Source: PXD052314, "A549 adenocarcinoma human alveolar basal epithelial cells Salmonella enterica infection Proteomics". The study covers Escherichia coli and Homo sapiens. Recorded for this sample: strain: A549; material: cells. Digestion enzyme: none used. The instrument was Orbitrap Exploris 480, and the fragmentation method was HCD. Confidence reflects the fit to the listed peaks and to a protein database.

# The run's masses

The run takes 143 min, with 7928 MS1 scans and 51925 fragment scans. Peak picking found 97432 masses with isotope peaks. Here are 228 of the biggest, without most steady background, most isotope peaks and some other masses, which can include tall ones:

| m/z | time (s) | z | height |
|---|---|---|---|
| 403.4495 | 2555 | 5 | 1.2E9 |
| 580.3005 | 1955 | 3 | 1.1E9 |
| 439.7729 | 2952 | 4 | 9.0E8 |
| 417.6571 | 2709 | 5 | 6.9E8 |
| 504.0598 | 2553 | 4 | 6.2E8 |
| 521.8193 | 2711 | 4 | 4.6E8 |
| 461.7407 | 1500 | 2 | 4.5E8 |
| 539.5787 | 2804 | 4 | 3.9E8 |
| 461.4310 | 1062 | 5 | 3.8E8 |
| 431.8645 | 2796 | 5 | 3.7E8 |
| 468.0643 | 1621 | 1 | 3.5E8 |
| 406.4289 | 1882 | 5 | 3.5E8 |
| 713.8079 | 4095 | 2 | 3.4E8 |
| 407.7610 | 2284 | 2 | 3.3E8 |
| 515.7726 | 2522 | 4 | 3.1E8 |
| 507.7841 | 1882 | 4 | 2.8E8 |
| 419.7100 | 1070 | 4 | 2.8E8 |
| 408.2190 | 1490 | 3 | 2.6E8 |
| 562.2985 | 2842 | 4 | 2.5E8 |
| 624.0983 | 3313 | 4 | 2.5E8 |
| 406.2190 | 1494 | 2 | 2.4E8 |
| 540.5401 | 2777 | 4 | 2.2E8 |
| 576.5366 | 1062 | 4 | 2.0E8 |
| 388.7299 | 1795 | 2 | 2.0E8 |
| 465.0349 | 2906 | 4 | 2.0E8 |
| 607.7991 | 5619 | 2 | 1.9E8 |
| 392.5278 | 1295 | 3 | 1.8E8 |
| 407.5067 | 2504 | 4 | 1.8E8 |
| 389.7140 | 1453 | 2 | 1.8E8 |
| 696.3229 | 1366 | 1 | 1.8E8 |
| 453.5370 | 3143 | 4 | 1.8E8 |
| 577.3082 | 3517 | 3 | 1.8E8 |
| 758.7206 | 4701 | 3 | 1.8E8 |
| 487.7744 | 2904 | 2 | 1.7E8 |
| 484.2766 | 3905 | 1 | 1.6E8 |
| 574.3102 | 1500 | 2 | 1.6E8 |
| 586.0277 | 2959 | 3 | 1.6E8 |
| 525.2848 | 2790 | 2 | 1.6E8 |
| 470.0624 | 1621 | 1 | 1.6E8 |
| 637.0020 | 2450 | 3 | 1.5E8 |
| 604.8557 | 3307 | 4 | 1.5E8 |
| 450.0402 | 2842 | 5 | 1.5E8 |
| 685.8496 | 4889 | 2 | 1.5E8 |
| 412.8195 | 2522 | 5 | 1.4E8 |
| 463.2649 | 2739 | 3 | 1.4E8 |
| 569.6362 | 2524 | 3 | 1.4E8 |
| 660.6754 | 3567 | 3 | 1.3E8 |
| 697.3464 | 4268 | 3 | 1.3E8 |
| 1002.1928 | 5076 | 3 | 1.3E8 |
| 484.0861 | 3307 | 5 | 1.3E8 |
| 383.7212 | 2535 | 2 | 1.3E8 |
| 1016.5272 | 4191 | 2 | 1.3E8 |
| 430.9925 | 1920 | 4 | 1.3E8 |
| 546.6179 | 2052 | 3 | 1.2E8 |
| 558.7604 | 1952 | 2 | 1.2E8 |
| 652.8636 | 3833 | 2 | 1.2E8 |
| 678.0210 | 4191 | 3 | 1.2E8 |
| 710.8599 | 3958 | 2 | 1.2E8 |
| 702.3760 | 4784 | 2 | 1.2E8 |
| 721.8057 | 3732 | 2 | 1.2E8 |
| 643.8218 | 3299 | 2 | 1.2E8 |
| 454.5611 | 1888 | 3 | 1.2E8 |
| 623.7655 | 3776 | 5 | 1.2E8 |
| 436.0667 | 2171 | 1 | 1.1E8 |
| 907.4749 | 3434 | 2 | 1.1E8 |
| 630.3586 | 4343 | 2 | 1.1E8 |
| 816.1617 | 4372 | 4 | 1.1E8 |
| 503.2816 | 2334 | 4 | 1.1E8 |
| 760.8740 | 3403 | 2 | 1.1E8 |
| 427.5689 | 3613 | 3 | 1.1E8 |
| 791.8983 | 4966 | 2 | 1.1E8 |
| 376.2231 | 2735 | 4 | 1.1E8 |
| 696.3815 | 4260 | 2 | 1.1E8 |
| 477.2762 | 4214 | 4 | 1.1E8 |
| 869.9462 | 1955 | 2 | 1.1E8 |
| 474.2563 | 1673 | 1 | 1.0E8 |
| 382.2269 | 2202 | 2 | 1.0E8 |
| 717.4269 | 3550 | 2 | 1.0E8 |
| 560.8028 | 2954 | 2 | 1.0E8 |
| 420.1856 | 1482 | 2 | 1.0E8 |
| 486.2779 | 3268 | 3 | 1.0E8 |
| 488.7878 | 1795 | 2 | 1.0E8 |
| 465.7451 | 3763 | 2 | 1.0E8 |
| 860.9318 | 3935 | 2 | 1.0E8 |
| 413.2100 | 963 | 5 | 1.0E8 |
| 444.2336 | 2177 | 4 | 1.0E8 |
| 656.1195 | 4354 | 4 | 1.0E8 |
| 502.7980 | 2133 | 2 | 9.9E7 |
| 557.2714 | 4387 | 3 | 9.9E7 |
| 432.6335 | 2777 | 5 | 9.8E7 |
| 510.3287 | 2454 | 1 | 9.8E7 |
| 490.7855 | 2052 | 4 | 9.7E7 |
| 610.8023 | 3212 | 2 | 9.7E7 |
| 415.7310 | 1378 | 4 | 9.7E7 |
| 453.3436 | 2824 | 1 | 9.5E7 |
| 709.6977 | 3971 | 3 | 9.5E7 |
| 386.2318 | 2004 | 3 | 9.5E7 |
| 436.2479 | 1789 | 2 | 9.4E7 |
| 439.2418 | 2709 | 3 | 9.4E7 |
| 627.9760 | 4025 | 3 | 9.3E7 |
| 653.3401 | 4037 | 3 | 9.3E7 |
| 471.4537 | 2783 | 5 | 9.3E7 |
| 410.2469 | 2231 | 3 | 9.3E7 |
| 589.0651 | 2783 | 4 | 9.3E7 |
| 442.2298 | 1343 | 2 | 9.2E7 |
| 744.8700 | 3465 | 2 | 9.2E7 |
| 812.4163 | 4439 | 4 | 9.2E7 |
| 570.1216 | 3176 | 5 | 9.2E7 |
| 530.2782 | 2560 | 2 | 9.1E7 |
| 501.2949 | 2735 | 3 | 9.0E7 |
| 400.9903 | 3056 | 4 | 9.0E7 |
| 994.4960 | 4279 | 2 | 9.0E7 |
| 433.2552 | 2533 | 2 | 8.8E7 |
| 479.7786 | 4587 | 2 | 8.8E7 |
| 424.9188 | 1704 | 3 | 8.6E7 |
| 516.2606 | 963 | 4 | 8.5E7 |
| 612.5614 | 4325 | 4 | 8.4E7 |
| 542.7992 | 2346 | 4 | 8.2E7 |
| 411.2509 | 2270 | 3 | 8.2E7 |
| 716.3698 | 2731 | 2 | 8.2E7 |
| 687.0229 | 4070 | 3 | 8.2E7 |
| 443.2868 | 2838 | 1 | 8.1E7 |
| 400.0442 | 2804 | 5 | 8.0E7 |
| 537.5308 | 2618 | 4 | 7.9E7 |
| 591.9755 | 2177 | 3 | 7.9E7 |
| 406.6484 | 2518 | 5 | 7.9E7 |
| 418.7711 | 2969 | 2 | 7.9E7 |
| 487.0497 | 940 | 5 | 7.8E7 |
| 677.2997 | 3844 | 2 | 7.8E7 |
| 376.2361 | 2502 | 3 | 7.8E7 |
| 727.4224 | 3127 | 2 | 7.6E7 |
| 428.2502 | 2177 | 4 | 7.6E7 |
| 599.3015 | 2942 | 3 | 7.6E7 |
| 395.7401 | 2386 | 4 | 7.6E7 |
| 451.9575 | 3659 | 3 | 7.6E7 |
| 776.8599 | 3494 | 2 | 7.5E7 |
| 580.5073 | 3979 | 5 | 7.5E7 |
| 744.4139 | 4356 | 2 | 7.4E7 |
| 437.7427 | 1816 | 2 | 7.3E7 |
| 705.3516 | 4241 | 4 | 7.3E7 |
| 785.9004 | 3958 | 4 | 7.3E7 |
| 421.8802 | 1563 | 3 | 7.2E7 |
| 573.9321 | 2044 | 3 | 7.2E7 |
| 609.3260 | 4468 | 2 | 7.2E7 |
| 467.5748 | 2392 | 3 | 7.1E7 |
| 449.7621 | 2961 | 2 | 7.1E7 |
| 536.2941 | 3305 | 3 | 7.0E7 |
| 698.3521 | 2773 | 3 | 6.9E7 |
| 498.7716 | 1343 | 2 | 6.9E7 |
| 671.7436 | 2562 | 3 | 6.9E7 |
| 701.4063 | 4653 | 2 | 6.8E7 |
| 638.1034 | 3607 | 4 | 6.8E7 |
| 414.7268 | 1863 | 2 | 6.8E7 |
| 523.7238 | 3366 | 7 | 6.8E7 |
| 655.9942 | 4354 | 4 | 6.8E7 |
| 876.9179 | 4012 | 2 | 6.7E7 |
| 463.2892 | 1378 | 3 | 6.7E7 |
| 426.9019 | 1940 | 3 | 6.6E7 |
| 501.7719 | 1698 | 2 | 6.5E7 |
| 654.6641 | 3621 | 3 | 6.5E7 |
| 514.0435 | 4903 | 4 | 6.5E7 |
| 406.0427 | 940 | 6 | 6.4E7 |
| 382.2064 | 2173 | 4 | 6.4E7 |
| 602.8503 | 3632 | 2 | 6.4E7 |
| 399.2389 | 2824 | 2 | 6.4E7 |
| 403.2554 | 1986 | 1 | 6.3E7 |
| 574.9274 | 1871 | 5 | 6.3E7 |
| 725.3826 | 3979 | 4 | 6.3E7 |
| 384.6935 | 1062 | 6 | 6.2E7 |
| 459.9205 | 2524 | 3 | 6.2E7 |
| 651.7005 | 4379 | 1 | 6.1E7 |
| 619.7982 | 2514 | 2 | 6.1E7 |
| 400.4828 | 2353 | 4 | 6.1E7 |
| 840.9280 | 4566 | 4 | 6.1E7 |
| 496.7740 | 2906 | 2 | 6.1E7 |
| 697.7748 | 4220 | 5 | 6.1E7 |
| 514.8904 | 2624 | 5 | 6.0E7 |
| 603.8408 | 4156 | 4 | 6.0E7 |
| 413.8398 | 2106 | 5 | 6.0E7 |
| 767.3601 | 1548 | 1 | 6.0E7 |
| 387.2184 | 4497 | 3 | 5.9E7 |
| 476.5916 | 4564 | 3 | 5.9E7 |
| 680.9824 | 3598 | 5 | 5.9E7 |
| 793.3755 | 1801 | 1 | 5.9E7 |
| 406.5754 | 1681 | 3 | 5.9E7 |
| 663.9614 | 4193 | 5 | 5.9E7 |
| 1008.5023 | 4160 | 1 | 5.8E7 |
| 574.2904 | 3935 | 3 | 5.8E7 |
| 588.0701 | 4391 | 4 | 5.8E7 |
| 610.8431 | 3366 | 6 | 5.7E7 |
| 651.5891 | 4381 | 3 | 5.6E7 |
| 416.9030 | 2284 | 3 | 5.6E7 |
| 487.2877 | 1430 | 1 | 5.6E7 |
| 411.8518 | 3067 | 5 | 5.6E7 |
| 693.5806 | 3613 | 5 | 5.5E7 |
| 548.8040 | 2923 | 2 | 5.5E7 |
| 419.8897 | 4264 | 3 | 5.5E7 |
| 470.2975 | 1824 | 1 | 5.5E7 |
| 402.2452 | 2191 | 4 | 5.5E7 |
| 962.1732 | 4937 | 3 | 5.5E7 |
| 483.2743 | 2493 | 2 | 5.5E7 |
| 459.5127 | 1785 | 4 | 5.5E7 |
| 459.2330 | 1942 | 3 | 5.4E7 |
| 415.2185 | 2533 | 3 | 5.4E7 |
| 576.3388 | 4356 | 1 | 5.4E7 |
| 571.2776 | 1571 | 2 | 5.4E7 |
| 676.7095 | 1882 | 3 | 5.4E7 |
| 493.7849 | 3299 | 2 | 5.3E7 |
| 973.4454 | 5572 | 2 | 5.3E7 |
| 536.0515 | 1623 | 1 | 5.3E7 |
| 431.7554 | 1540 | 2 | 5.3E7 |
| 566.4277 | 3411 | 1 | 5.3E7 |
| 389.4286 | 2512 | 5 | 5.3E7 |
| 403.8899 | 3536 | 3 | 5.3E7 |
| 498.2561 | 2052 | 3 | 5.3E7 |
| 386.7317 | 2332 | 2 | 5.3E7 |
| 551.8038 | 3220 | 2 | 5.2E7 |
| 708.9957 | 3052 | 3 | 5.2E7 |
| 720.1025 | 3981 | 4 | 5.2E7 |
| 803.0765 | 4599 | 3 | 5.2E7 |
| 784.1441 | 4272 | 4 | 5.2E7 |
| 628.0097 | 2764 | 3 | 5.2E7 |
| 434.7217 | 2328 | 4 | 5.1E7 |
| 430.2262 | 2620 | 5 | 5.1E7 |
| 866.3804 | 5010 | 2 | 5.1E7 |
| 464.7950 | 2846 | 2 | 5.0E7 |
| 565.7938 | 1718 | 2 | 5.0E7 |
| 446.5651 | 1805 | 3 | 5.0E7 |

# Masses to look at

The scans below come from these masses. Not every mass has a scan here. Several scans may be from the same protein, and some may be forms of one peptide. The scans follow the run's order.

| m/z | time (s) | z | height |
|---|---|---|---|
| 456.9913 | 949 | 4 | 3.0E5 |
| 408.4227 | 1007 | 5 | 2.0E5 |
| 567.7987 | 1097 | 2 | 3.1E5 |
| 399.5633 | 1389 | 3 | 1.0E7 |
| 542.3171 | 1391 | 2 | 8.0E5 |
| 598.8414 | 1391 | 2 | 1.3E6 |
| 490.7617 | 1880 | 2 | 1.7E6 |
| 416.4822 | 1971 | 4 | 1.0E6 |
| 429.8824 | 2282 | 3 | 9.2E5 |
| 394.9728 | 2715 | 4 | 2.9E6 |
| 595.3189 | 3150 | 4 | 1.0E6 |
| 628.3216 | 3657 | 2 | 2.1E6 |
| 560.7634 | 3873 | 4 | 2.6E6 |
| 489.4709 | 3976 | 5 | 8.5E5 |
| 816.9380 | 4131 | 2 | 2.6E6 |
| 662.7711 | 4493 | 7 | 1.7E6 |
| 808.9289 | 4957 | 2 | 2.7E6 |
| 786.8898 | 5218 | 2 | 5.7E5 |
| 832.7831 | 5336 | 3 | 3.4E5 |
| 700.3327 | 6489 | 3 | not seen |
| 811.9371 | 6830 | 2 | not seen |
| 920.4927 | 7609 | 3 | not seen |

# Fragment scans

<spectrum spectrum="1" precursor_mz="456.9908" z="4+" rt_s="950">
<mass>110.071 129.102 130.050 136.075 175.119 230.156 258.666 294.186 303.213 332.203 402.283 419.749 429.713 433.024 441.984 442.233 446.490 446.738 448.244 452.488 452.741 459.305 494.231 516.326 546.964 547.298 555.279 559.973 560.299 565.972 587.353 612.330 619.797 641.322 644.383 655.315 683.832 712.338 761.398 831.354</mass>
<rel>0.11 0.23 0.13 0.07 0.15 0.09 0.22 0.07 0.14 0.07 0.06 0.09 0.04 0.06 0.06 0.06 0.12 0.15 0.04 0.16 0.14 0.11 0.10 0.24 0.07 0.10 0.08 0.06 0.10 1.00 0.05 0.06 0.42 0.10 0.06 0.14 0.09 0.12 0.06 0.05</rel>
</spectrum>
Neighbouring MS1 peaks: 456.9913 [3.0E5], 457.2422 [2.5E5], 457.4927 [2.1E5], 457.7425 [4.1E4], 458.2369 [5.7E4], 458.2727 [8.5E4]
Peak labels:
565.972 y17^3
619.797 b12^2
516.326 y5
258.666 y5^2
452.488 p-H2O^4
175.119 y1
303.213 y2
655.315 b13^2
452.741 p-H2O^4 iso1
130.050 b1
712.338 b15^2
459.305 y4
547.298 y16^3 iso1
494.231 b9^2
419.749 y9^2
230.156 y4^2
683.832 b14^2
294.186 y6^2
332.203 y10^3
546.964 y16^3
644.383 y7
612.330 y12^2
402.283 y3
831.354 b8
Assignment: (ac)-SGTRASNDRPPGAGGVKR
Conf.: firm, 99%

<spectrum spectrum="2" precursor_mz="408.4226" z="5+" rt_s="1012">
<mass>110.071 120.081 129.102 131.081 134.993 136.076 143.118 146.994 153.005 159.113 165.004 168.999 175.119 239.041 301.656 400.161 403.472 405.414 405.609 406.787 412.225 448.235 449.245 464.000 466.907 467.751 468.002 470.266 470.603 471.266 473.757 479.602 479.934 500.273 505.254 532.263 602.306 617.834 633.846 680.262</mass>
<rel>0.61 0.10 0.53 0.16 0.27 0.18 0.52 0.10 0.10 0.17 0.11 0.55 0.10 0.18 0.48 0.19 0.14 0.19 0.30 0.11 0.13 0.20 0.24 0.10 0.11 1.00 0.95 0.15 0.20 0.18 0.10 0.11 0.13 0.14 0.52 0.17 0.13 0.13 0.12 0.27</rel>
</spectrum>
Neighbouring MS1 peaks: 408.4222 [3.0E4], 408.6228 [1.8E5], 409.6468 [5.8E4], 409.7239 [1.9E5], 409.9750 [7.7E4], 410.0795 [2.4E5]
Peak labels:
110.071 Imm-H
143.118 a2
505.254 y4
301.656 y5^2
448.235 y3
471.266 int ARKD
136.076 Imm-Y
479.934 b12^3 iso1
617.834 y10^2
602.306 y5
412.225 y10^3
479.602 b12^3
175.119 y1
Assignment: GLARKDYPKNRHPGWSR
Conf.: good, 90%

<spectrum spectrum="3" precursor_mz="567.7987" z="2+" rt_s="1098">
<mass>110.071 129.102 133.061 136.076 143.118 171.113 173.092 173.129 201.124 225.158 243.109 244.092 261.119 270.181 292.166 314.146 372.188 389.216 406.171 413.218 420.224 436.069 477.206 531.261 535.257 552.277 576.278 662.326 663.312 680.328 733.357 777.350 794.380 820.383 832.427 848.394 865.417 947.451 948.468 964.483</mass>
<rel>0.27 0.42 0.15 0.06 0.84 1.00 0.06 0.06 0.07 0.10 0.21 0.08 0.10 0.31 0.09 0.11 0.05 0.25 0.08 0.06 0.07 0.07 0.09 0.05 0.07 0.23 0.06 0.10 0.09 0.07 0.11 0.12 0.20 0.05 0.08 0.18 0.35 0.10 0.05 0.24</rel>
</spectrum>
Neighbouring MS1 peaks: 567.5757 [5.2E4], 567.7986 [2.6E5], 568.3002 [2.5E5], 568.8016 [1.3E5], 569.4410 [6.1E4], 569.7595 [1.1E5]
Peak labels: nothing assigned
Assignment: not identified

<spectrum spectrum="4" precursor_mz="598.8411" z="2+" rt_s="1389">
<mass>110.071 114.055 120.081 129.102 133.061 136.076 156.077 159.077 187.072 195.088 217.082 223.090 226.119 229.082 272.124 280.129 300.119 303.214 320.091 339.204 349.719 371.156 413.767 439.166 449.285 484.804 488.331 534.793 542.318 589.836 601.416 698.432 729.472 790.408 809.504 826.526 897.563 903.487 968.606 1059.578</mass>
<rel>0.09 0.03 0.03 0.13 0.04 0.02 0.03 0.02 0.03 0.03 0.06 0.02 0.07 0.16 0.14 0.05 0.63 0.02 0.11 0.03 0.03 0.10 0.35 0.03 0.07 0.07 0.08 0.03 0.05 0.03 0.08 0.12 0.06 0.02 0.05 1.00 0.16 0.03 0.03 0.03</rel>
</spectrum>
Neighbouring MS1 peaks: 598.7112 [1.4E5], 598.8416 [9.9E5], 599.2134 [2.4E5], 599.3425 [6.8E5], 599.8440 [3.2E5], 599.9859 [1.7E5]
Peak labels:
826.526 y7
300.119 b3
413.767 y7^2
229.082 b2
897.563 y8
272.124 a3
129.102 y1-H2O
371.156 b4
488.331 y4
601.416 y5
226.119 int PQ
449.285 y8^2
484.804 y9^2
729.472 y6
809.504 y7-NH3
542.318 y10^2
589.836 p-H2O^2
968.606 y9
114.055 b1
187.072 int DA
339.204 int PQL
303.214 y2
159.077 int DA-CO
Assignment: (ac)-ADAAPQLGKRK
Conf.: firm, 99%

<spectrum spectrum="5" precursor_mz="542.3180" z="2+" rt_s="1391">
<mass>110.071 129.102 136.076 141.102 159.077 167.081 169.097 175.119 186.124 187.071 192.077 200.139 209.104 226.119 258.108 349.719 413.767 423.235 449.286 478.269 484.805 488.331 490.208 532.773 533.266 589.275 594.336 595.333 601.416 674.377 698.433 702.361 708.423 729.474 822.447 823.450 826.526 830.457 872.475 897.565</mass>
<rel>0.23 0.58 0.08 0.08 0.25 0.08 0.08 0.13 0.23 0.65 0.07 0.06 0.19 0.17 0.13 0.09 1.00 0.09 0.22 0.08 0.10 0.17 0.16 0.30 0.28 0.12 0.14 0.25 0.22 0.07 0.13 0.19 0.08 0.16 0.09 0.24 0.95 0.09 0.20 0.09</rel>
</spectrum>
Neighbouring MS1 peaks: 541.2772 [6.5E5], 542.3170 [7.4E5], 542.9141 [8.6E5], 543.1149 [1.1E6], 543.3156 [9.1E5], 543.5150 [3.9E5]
Against scan 4, this peptide measures about 113.05 Da lighter. The peaks in common include scan 4's y4, y5, y6, y7, y7^2, y8, y8^2 and y9^2. Shifted by that mass: scan 4's b3 to 187.071 (b2 here), b4 to 258.108 (b3 here).
Peak labels:
413.767 y7^2
826.526 y7
187.071 b2
129.102 y1-H2O
159.077 a2
186.124 int GK
601.416 y5
449.286 y8^2
488.331 y4
226.119 int PQ
729.474 y6
258.108 b3
484.805 y9^2
897.565 y8
169.097 int AP
141.102 int AP-CO
Assignment: DAAPQLGKRK
Conf.: firm, 99%

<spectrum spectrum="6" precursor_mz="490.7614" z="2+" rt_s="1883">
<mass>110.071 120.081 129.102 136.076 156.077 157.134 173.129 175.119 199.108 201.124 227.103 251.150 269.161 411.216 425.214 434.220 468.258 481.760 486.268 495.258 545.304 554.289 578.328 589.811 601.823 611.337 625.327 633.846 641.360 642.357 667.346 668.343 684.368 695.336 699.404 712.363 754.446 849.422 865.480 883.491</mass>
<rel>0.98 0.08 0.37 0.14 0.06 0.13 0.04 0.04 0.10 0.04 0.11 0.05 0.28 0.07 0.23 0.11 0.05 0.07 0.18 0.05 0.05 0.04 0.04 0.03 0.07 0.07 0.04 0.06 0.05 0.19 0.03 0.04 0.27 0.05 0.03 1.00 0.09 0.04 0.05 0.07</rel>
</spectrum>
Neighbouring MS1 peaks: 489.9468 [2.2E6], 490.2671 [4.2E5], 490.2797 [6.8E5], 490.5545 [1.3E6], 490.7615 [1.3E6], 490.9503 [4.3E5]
Peak labels:
712.363 b6
110.071 Imm-H
269.161 y2
684.368 a6
425.214 b7^2
486.268 b4
227.103 int PE
199.108 int TP
481.760 p-H2O^2
695.336 b6-NH3
495.258 y4
251.150 y2-H2O
468.258 b4-H2O
849.422 b7
Assignment: RDLTPEHL
Conf.: good, 90%

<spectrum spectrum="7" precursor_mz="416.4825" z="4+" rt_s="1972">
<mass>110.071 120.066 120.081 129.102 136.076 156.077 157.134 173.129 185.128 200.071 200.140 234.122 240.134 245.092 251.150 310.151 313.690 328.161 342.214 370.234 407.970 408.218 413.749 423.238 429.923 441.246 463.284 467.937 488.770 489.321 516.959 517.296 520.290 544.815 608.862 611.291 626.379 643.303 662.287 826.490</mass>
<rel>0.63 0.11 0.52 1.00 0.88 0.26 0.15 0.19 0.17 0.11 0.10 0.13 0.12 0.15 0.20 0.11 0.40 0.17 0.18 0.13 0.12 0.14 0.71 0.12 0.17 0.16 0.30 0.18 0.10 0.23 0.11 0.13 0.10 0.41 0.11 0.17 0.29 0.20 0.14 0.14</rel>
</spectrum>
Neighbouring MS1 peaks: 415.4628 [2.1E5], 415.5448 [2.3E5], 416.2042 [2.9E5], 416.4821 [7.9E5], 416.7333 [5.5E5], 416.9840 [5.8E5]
Peak labels:
136.076 Imm-Y
413.749 y7^2
110.071 Imm-H
120.081 Imm-F
544.815 y9^2
313.690 y5^2
463.284 y8^2
626.379 y5
251.150 int LH
467.937 y12^3
429.923 y11^3
245.092 b2-NH3
826.490 y7
517.296 y13^3 iso1
370.234 y6^2
234.122 a2
516.959 y13^3
608.862 y10^2
200.140 int AK
Assignment: NFNAKYVSLHVRKS
Conf.: firm, 99%
Further peaks fit a co-eluting peptide: KNVADDYIHTA (3+), giving y3 328.161, b3 342.214, y4 441.246, b6 643.303

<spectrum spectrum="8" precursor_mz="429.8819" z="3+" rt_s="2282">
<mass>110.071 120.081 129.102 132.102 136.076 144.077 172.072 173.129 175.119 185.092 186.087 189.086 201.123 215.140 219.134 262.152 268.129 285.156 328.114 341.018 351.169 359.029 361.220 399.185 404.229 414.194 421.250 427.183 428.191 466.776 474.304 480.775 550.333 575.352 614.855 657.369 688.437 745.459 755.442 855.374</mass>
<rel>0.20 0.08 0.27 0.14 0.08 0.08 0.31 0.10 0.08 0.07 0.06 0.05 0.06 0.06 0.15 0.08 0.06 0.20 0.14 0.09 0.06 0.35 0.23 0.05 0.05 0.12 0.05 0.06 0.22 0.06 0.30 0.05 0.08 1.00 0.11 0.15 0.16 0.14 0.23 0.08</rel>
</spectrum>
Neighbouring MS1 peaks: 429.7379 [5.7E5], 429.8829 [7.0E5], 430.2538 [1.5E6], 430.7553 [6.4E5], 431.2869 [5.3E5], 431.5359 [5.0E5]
Peak labels:
428.191 b8^2
110.071 Imm-H
219.134 y2
328.114 b3
132.102 y1
855.374 b8
185.092 a2
427.183 b4
201.123 y2-H2O
399.185 a4
Assignment: PDDVPHGHITSL
Conf.: good, 90%
Further peaks fit a co-eluting peptide: NGLTLVSR (2+), giving b2 172.072, y1 175.119, y2 262.152, b3 285.156, y3 361.220, y4 474.304, y5 575.352, y6 688.437, y7 745.459

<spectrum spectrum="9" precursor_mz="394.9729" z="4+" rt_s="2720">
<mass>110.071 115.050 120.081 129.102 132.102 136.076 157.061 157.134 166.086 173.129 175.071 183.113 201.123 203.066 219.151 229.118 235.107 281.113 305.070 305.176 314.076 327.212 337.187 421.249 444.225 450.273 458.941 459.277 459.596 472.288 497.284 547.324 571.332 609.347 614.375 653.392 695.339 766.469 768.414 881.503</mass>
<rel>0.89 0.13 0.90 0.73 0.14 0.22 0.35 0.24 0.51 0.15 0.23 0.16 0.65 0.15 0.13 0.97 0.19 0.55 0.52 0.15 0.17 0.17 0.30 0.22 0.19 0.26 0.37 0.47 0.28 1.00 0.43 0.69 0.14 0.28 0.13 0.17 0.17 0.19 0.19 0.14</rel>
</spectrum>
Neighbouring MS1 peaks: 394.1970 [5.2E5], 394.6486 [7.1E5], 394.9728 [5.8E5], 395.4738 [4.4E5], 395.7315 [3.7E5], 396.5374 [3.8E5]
Peak labels:
472.288 y4
120.081 Imm-F
110.071 Imm-H
201.123 y2-H2O
459.277 y11^3 iso1
497.284 y12^3
458.941 y11^3
609.347 y5
175.071 a2
203.066 b2
305.176 y5^2
132.102 y1
614.375 y10^2
Assignment: SDFLRVHLHPRSI
Conf.: firm, 99%

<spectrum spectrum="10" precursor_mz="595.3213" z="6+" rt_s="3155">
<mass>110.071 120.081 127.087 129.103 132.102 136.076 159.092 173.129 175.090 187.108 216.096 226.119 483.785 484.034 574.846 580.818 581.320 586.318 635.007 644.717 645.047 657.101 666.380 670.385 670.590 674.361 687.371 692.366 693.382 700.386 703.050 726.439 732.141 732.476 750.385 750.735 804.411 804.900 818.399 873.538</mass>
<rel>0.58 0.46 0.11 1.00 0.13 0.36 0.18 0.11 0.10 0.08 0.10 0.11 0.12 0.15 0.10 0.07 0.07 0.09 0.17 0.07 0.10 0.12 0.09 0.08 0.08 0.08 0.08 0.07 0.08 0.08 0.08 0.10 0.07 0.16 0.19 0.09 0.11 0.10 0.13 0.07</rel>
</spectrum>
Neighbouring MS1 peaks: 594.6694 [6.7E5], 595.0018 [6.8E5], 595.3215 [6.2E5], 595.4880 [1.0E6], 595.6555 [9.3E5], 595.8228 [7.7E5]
Peak labels: nothing assigned
Assignment: none found

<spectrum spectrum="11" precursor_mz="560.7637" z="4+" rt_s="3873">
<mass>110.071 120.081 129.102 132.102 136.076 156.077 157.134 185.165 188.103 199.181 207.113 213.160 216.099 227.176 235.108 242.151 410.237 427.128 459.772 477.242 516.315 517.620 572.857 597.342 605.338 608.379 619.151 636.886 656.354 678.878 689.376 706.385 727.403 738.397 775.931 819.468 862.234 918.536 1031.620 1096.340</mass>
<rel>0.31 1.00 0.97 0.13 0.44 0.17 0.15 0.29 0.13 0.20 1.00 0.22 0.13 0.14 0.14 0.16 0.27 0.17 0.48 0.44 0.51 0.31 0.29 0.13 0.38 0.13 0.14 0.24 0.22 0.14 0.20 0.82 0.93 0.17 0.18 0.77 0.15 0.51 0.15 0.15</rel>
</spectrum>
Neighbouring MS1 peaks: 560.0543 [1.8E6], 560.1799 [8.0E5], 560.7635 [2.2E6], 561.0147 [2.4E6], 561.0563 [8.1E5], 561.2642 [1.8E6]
Peak labels: nothing assigned
Assignment: no peptide assigned

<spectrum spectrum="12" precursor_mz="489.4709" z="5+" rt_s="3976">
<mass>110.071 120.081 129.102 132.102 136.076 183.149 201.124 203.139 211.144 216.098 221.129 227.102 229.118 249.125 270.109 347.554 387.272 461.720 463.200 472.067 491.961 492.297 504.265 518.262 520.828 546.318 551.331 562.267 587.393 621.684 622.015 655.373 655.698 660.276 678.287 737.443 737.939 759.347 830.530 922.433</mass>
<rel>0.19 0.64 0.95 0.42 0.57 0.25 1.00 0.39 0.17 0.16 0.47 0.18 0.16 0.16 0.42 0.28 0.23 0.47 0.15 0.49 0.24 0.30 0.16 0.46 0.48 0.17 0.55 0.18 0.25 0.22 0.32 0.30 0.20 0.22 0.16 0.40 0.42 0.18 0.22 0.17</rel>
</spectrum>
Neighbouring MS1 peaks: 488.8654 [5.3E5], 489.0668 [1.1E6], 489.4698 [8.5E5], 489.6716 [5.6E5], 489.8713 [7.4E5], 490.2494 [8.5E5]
Peak labels:
120.081 Imm-F
472.067 y20^5
520.828 y9^2
461.720 b7^2
518.262 b8^2
270.109 int PGD
655.373 y12^2
347.554 y9^3
587.393 y5
387.272 y3
110.071 Imm-H
922.433 b7
Assignment: SVFHHWQIVPGDPLDKSIVIR
Conf.: good, 90%

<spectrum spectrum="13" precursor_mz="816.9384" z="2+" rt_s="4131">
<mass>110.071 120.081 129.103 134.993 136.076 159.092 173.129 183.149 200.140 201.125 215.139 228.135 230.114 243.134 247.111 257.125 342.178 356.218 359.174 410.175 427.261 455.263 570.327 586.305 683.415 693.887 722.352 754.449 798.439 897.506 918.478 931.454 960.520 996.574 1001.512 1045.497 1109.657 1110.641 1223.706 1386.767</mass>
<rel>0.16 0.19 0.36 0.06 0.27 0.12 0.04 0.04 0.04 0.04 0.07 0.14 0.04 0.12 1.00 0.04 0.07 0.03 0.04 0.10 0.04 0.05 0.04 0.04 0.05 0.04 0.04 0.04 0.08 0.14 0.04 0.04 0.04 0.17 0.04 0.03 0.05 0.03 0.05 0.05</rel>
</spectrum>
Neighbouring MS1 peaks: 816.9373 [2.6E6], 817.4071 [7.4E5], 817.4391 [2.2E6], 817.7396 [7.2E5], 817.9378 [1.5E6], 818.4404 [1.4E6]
Peak labels:
247.111 y2
136.076 Imm-Y
996.574 b9
228.135 int LN
897.506 b8
243.134 b2
410.175 y3
798.439 b7
215.139 a2
1223.706 b11
1386.767 b12
1109.657 b10
683.415 b6
200.140 int AK
427.261 b4
693.887 b12^2
356.218 b3
Assignment: LELAKQDVVLNYPM
Conf.: firm, 99%

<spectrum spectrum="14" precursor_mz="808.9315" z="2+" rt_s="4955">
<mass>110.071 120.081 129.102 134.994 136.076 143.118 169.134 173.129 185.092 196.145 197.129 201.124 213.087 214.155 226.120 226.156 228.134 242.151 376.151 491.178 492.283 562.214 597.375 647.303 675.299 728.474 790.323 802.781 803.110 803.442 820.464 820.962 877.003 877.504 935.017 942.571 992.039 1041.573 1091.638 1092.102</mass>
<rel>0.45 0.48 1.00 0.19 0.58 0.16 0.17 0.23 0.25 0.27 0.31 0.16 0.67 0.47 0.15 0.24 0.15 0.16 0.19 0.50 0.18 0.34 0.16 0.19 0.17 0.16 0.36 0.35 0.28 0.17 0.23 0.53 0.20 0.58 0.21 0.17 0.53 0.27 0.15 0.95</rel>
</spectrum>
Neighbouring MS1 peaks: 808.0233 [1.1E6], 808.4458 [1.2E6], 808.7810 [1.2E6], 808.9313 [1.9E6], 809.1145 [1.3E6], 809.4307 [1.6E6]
Peak labels:
213.087 b2
136.076 Imm-Y
491.178 b4
790.323 b7
562.214 b5
185.092 a2
376.151 b3
647.303 a6
675.299 b6
942.571 y9
728.474 y7
Assignment: PDYDALDVANKIGII
Conf.: firm, 99%

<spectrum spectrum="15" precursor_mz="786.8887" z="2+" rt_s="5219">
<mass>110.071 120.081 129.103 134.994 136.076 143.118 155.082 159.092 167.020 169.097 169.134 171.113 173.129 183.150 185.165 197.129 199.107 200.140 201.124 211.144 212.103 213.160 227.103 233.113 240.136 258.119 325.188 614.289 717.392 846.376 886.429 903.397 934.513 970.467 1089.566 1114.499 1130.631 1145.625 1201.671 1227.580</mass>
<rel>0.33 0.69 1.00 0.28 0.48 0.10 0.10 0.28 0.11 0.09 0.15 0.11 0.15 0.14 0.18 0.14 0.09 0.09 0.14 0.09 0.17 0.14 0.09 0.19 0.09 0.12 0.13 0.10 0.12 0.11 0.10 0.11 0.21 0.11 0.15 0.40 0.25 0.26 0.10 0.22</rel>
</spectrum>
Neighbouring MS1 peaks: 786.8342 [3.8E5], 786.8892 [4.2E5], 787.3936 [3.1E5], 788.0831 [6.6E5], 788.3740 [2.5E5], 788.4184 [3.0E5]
Peak labels:
120.081 Imm-F
1114.499 b11
159.092 Imm-W
1227.580 b12
233.113 y2
325.188 int PNI
258.119 b2
846.376 b8
903.397 b9
Assignment: WAFGPDATGPNILVD
Conf.: good, 90%

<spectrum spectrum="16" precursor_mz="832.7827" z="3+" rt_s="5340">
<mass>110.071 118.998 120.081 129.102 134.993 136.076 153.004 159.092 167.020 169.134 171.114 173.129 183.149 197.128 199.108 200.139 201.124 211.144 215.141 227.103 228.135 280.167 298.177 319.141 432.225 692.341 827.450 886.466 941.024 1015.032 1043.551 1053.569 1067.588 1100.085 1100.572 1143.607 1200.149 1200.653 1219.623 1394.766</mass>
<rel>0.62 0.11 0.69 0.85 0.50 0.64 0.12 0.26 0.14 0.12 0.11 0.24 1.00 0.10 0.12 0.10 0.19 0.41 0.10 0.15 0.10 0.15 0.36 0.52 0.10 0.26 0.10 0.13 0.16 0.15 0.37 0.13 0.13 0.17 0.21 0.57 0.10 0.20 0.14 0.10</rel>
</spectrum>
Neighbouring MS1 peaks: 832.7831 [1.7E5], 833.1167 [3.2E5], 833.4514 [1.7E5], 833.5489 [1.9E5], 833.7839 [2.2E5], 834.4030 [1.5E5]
Peak labels:
183.149 a2
120.081 Imm-F
136.076 Imm-Y
110.071 Imm-H
1143.607 y21^2
319.141 y2
211.144 b2
1043.551 y19^2
298.177 b3
692.341 y5
173.129 int LS-CO
1200.653 y22^2 iso1
201.124 int LS
1100.085 y20^2
1015.032 y18^2
280.167 b3-H2O
227.103 int PE
1219.623 y10
886.466 y15^2
169.134 int PV-CO
199.108 int PE-CO
171.114 int LG
432.225 y3
228.135 int LGG
1200.149 y22^2
197.128 int PV
Assignment: PLSLGGSLGLRPEPPVSFPYLHY
Conf.: good, 90%

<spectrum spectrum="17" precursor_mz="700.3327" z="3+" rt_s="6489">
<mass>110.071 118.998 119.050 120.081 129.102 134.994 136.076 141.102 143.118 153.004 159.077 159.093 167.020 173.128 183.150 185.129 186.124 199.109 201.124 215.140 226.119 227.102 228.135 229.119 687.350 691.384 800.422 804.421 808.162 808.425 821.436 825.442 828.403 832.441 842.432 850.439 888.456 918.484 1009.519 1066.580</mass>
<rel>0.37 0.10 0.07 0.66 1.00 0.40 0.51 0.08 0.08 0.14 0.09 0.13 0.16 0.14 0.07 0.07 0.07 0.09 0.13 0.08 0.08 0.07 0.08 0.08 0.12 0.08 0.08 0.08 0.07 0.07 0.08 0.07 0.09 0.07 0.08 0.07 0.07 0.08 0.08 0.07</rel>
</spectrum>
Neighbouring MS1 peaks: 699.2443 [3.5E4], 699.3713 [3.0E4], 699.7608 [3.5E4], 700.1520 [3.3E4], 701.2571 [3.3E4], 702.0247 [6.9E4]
Peak labels: nothing assigned
Assignment: no reliable match

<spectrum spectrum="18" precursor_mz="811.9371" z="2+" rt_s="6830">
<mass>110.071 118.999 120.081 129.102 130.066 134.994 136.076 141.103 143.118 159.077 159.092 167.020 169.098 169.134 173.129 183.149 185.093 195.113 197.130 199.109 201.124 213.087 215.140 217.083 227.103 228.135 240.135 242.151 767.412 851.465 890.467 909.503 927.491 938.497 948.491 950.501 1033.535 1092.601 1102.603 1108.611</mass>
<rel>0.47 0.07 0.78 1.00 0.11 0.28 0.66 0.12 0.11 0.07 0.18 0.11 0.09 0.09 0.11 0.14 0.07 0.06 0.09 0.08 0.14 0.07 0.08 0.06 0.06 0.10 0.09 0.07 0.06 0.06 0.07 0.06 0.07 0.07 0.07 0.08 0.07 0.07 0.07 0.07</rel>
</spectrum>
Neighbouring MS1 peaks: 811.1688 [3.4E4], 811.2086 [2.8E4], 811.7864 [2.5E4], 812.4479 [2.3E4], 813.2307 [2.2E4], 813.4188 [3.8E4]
Peak labels: nothing assigned
Assignment: unidentified

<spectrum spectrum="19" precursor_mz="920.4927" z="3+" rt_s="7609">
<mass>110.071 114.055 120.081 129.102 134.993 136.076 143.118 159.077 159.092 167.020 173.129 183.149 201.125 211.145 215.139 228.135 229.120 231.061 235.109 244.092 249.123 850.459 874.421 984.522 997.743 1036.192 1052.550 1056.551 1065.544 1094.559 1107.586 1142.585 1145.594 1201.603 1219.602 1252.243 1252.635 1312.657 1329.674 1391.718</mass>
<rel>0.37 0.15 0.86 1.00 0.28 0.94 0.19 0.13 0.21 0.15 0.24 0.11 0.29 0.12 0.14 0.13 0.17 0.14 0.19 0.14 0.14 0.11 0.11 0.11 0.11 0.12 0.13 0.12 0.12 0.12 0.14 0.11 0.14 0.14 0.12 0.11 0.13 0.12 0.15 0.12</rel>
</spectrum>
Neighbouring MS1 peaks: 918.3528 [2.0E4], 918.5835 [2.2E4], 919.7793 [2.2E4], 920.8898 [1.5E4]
Peak labels: nothing assigned
Assignment: no peptide assigned

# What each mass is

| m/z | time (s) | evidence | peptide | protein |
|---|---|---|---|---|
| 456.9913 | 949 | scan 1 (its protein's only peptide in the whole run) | (ac)-SGTRASNDRPPGAGGVKR | ADSS1 (rests on one peptide) |
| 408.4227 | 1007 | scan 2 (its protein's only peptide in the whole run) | GLARKDYPKNRHPGWSR | SPRYD3 (rests on one peptide) |
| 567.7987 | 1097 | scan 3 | unknown | - |
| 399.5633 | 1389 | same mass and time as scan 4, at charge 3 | (ac)-ADAAPQLGKRK | DCPS |
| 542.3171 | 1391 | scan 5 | DAAPQLGKRK | DCPS |
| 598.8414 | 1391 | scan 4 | (ac)-ADAAPQLGKRK | DCPS |
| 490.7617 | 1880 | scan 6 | RDLTPEHL | DCPS |
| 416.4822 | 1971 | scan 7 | NFNAKYVSLHVRKS | NAA10 (or a close relative) |
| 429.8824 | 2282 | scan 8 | PDDVPHGHITSL | NAA10 (or a close relative) |
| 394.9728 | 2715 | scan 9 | SDFLRVHLHPRSI | MSTO1 |
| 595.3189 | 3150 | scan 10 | unknown | - |
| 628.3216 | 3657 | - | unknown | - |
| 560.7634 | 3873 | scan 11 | unknown | - |
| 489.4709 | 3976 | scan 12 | SVFHHWQIVPGDPLDKSIVIR | EFTUD2 |
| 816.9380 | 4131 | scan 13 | LELAKQDVVLNYPM | EFTUD2 |
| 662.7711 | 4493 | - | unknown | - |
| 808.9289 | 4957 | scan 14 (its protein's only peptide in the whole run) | PDYDALDVANKIGII | RPL23A (rests on one peptide) |
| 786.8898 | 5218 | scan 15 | WAFGPDATGPNILVD | EFTUD2 |
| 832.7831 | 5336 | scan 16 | PLSLGGSLGLRPEPPVSFPYLHY | MSTO1 |
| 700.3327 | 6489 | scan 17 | unknown | - |
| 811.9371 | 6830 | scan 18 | unknown | - |
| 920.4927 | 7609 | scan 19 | unknown | - |

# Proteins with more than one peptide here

- Scans 4, 5 and 6: 3 peptides of m7GpppX diphosphatase (DCPS, Q96C86). These scans cover residues 2-12 and 231-238 of its 337 residues.
- Scans 7 and 8: 2 peptides of N-alpha-acetyltransferase 10 (NAA10, P41227). These scans cover residues 64-75 and 101-114 of its 235 residues. Each could also come from a close relative.
- Scans 9 and 16: 2 peptides of Protein misato homolog 1 (MSTO1, Q9BUK6). These scans cover residues 165-177 and 299-321 of its 570 residues.
- Scans 12, 13 and 15: 3 peptides of 116 kDa U5 small nuclear ribonucleoprotein component (EFTUD2, Q15029). These scans cover residues 733-747, 899-919 and 959-972 of its 972 residues.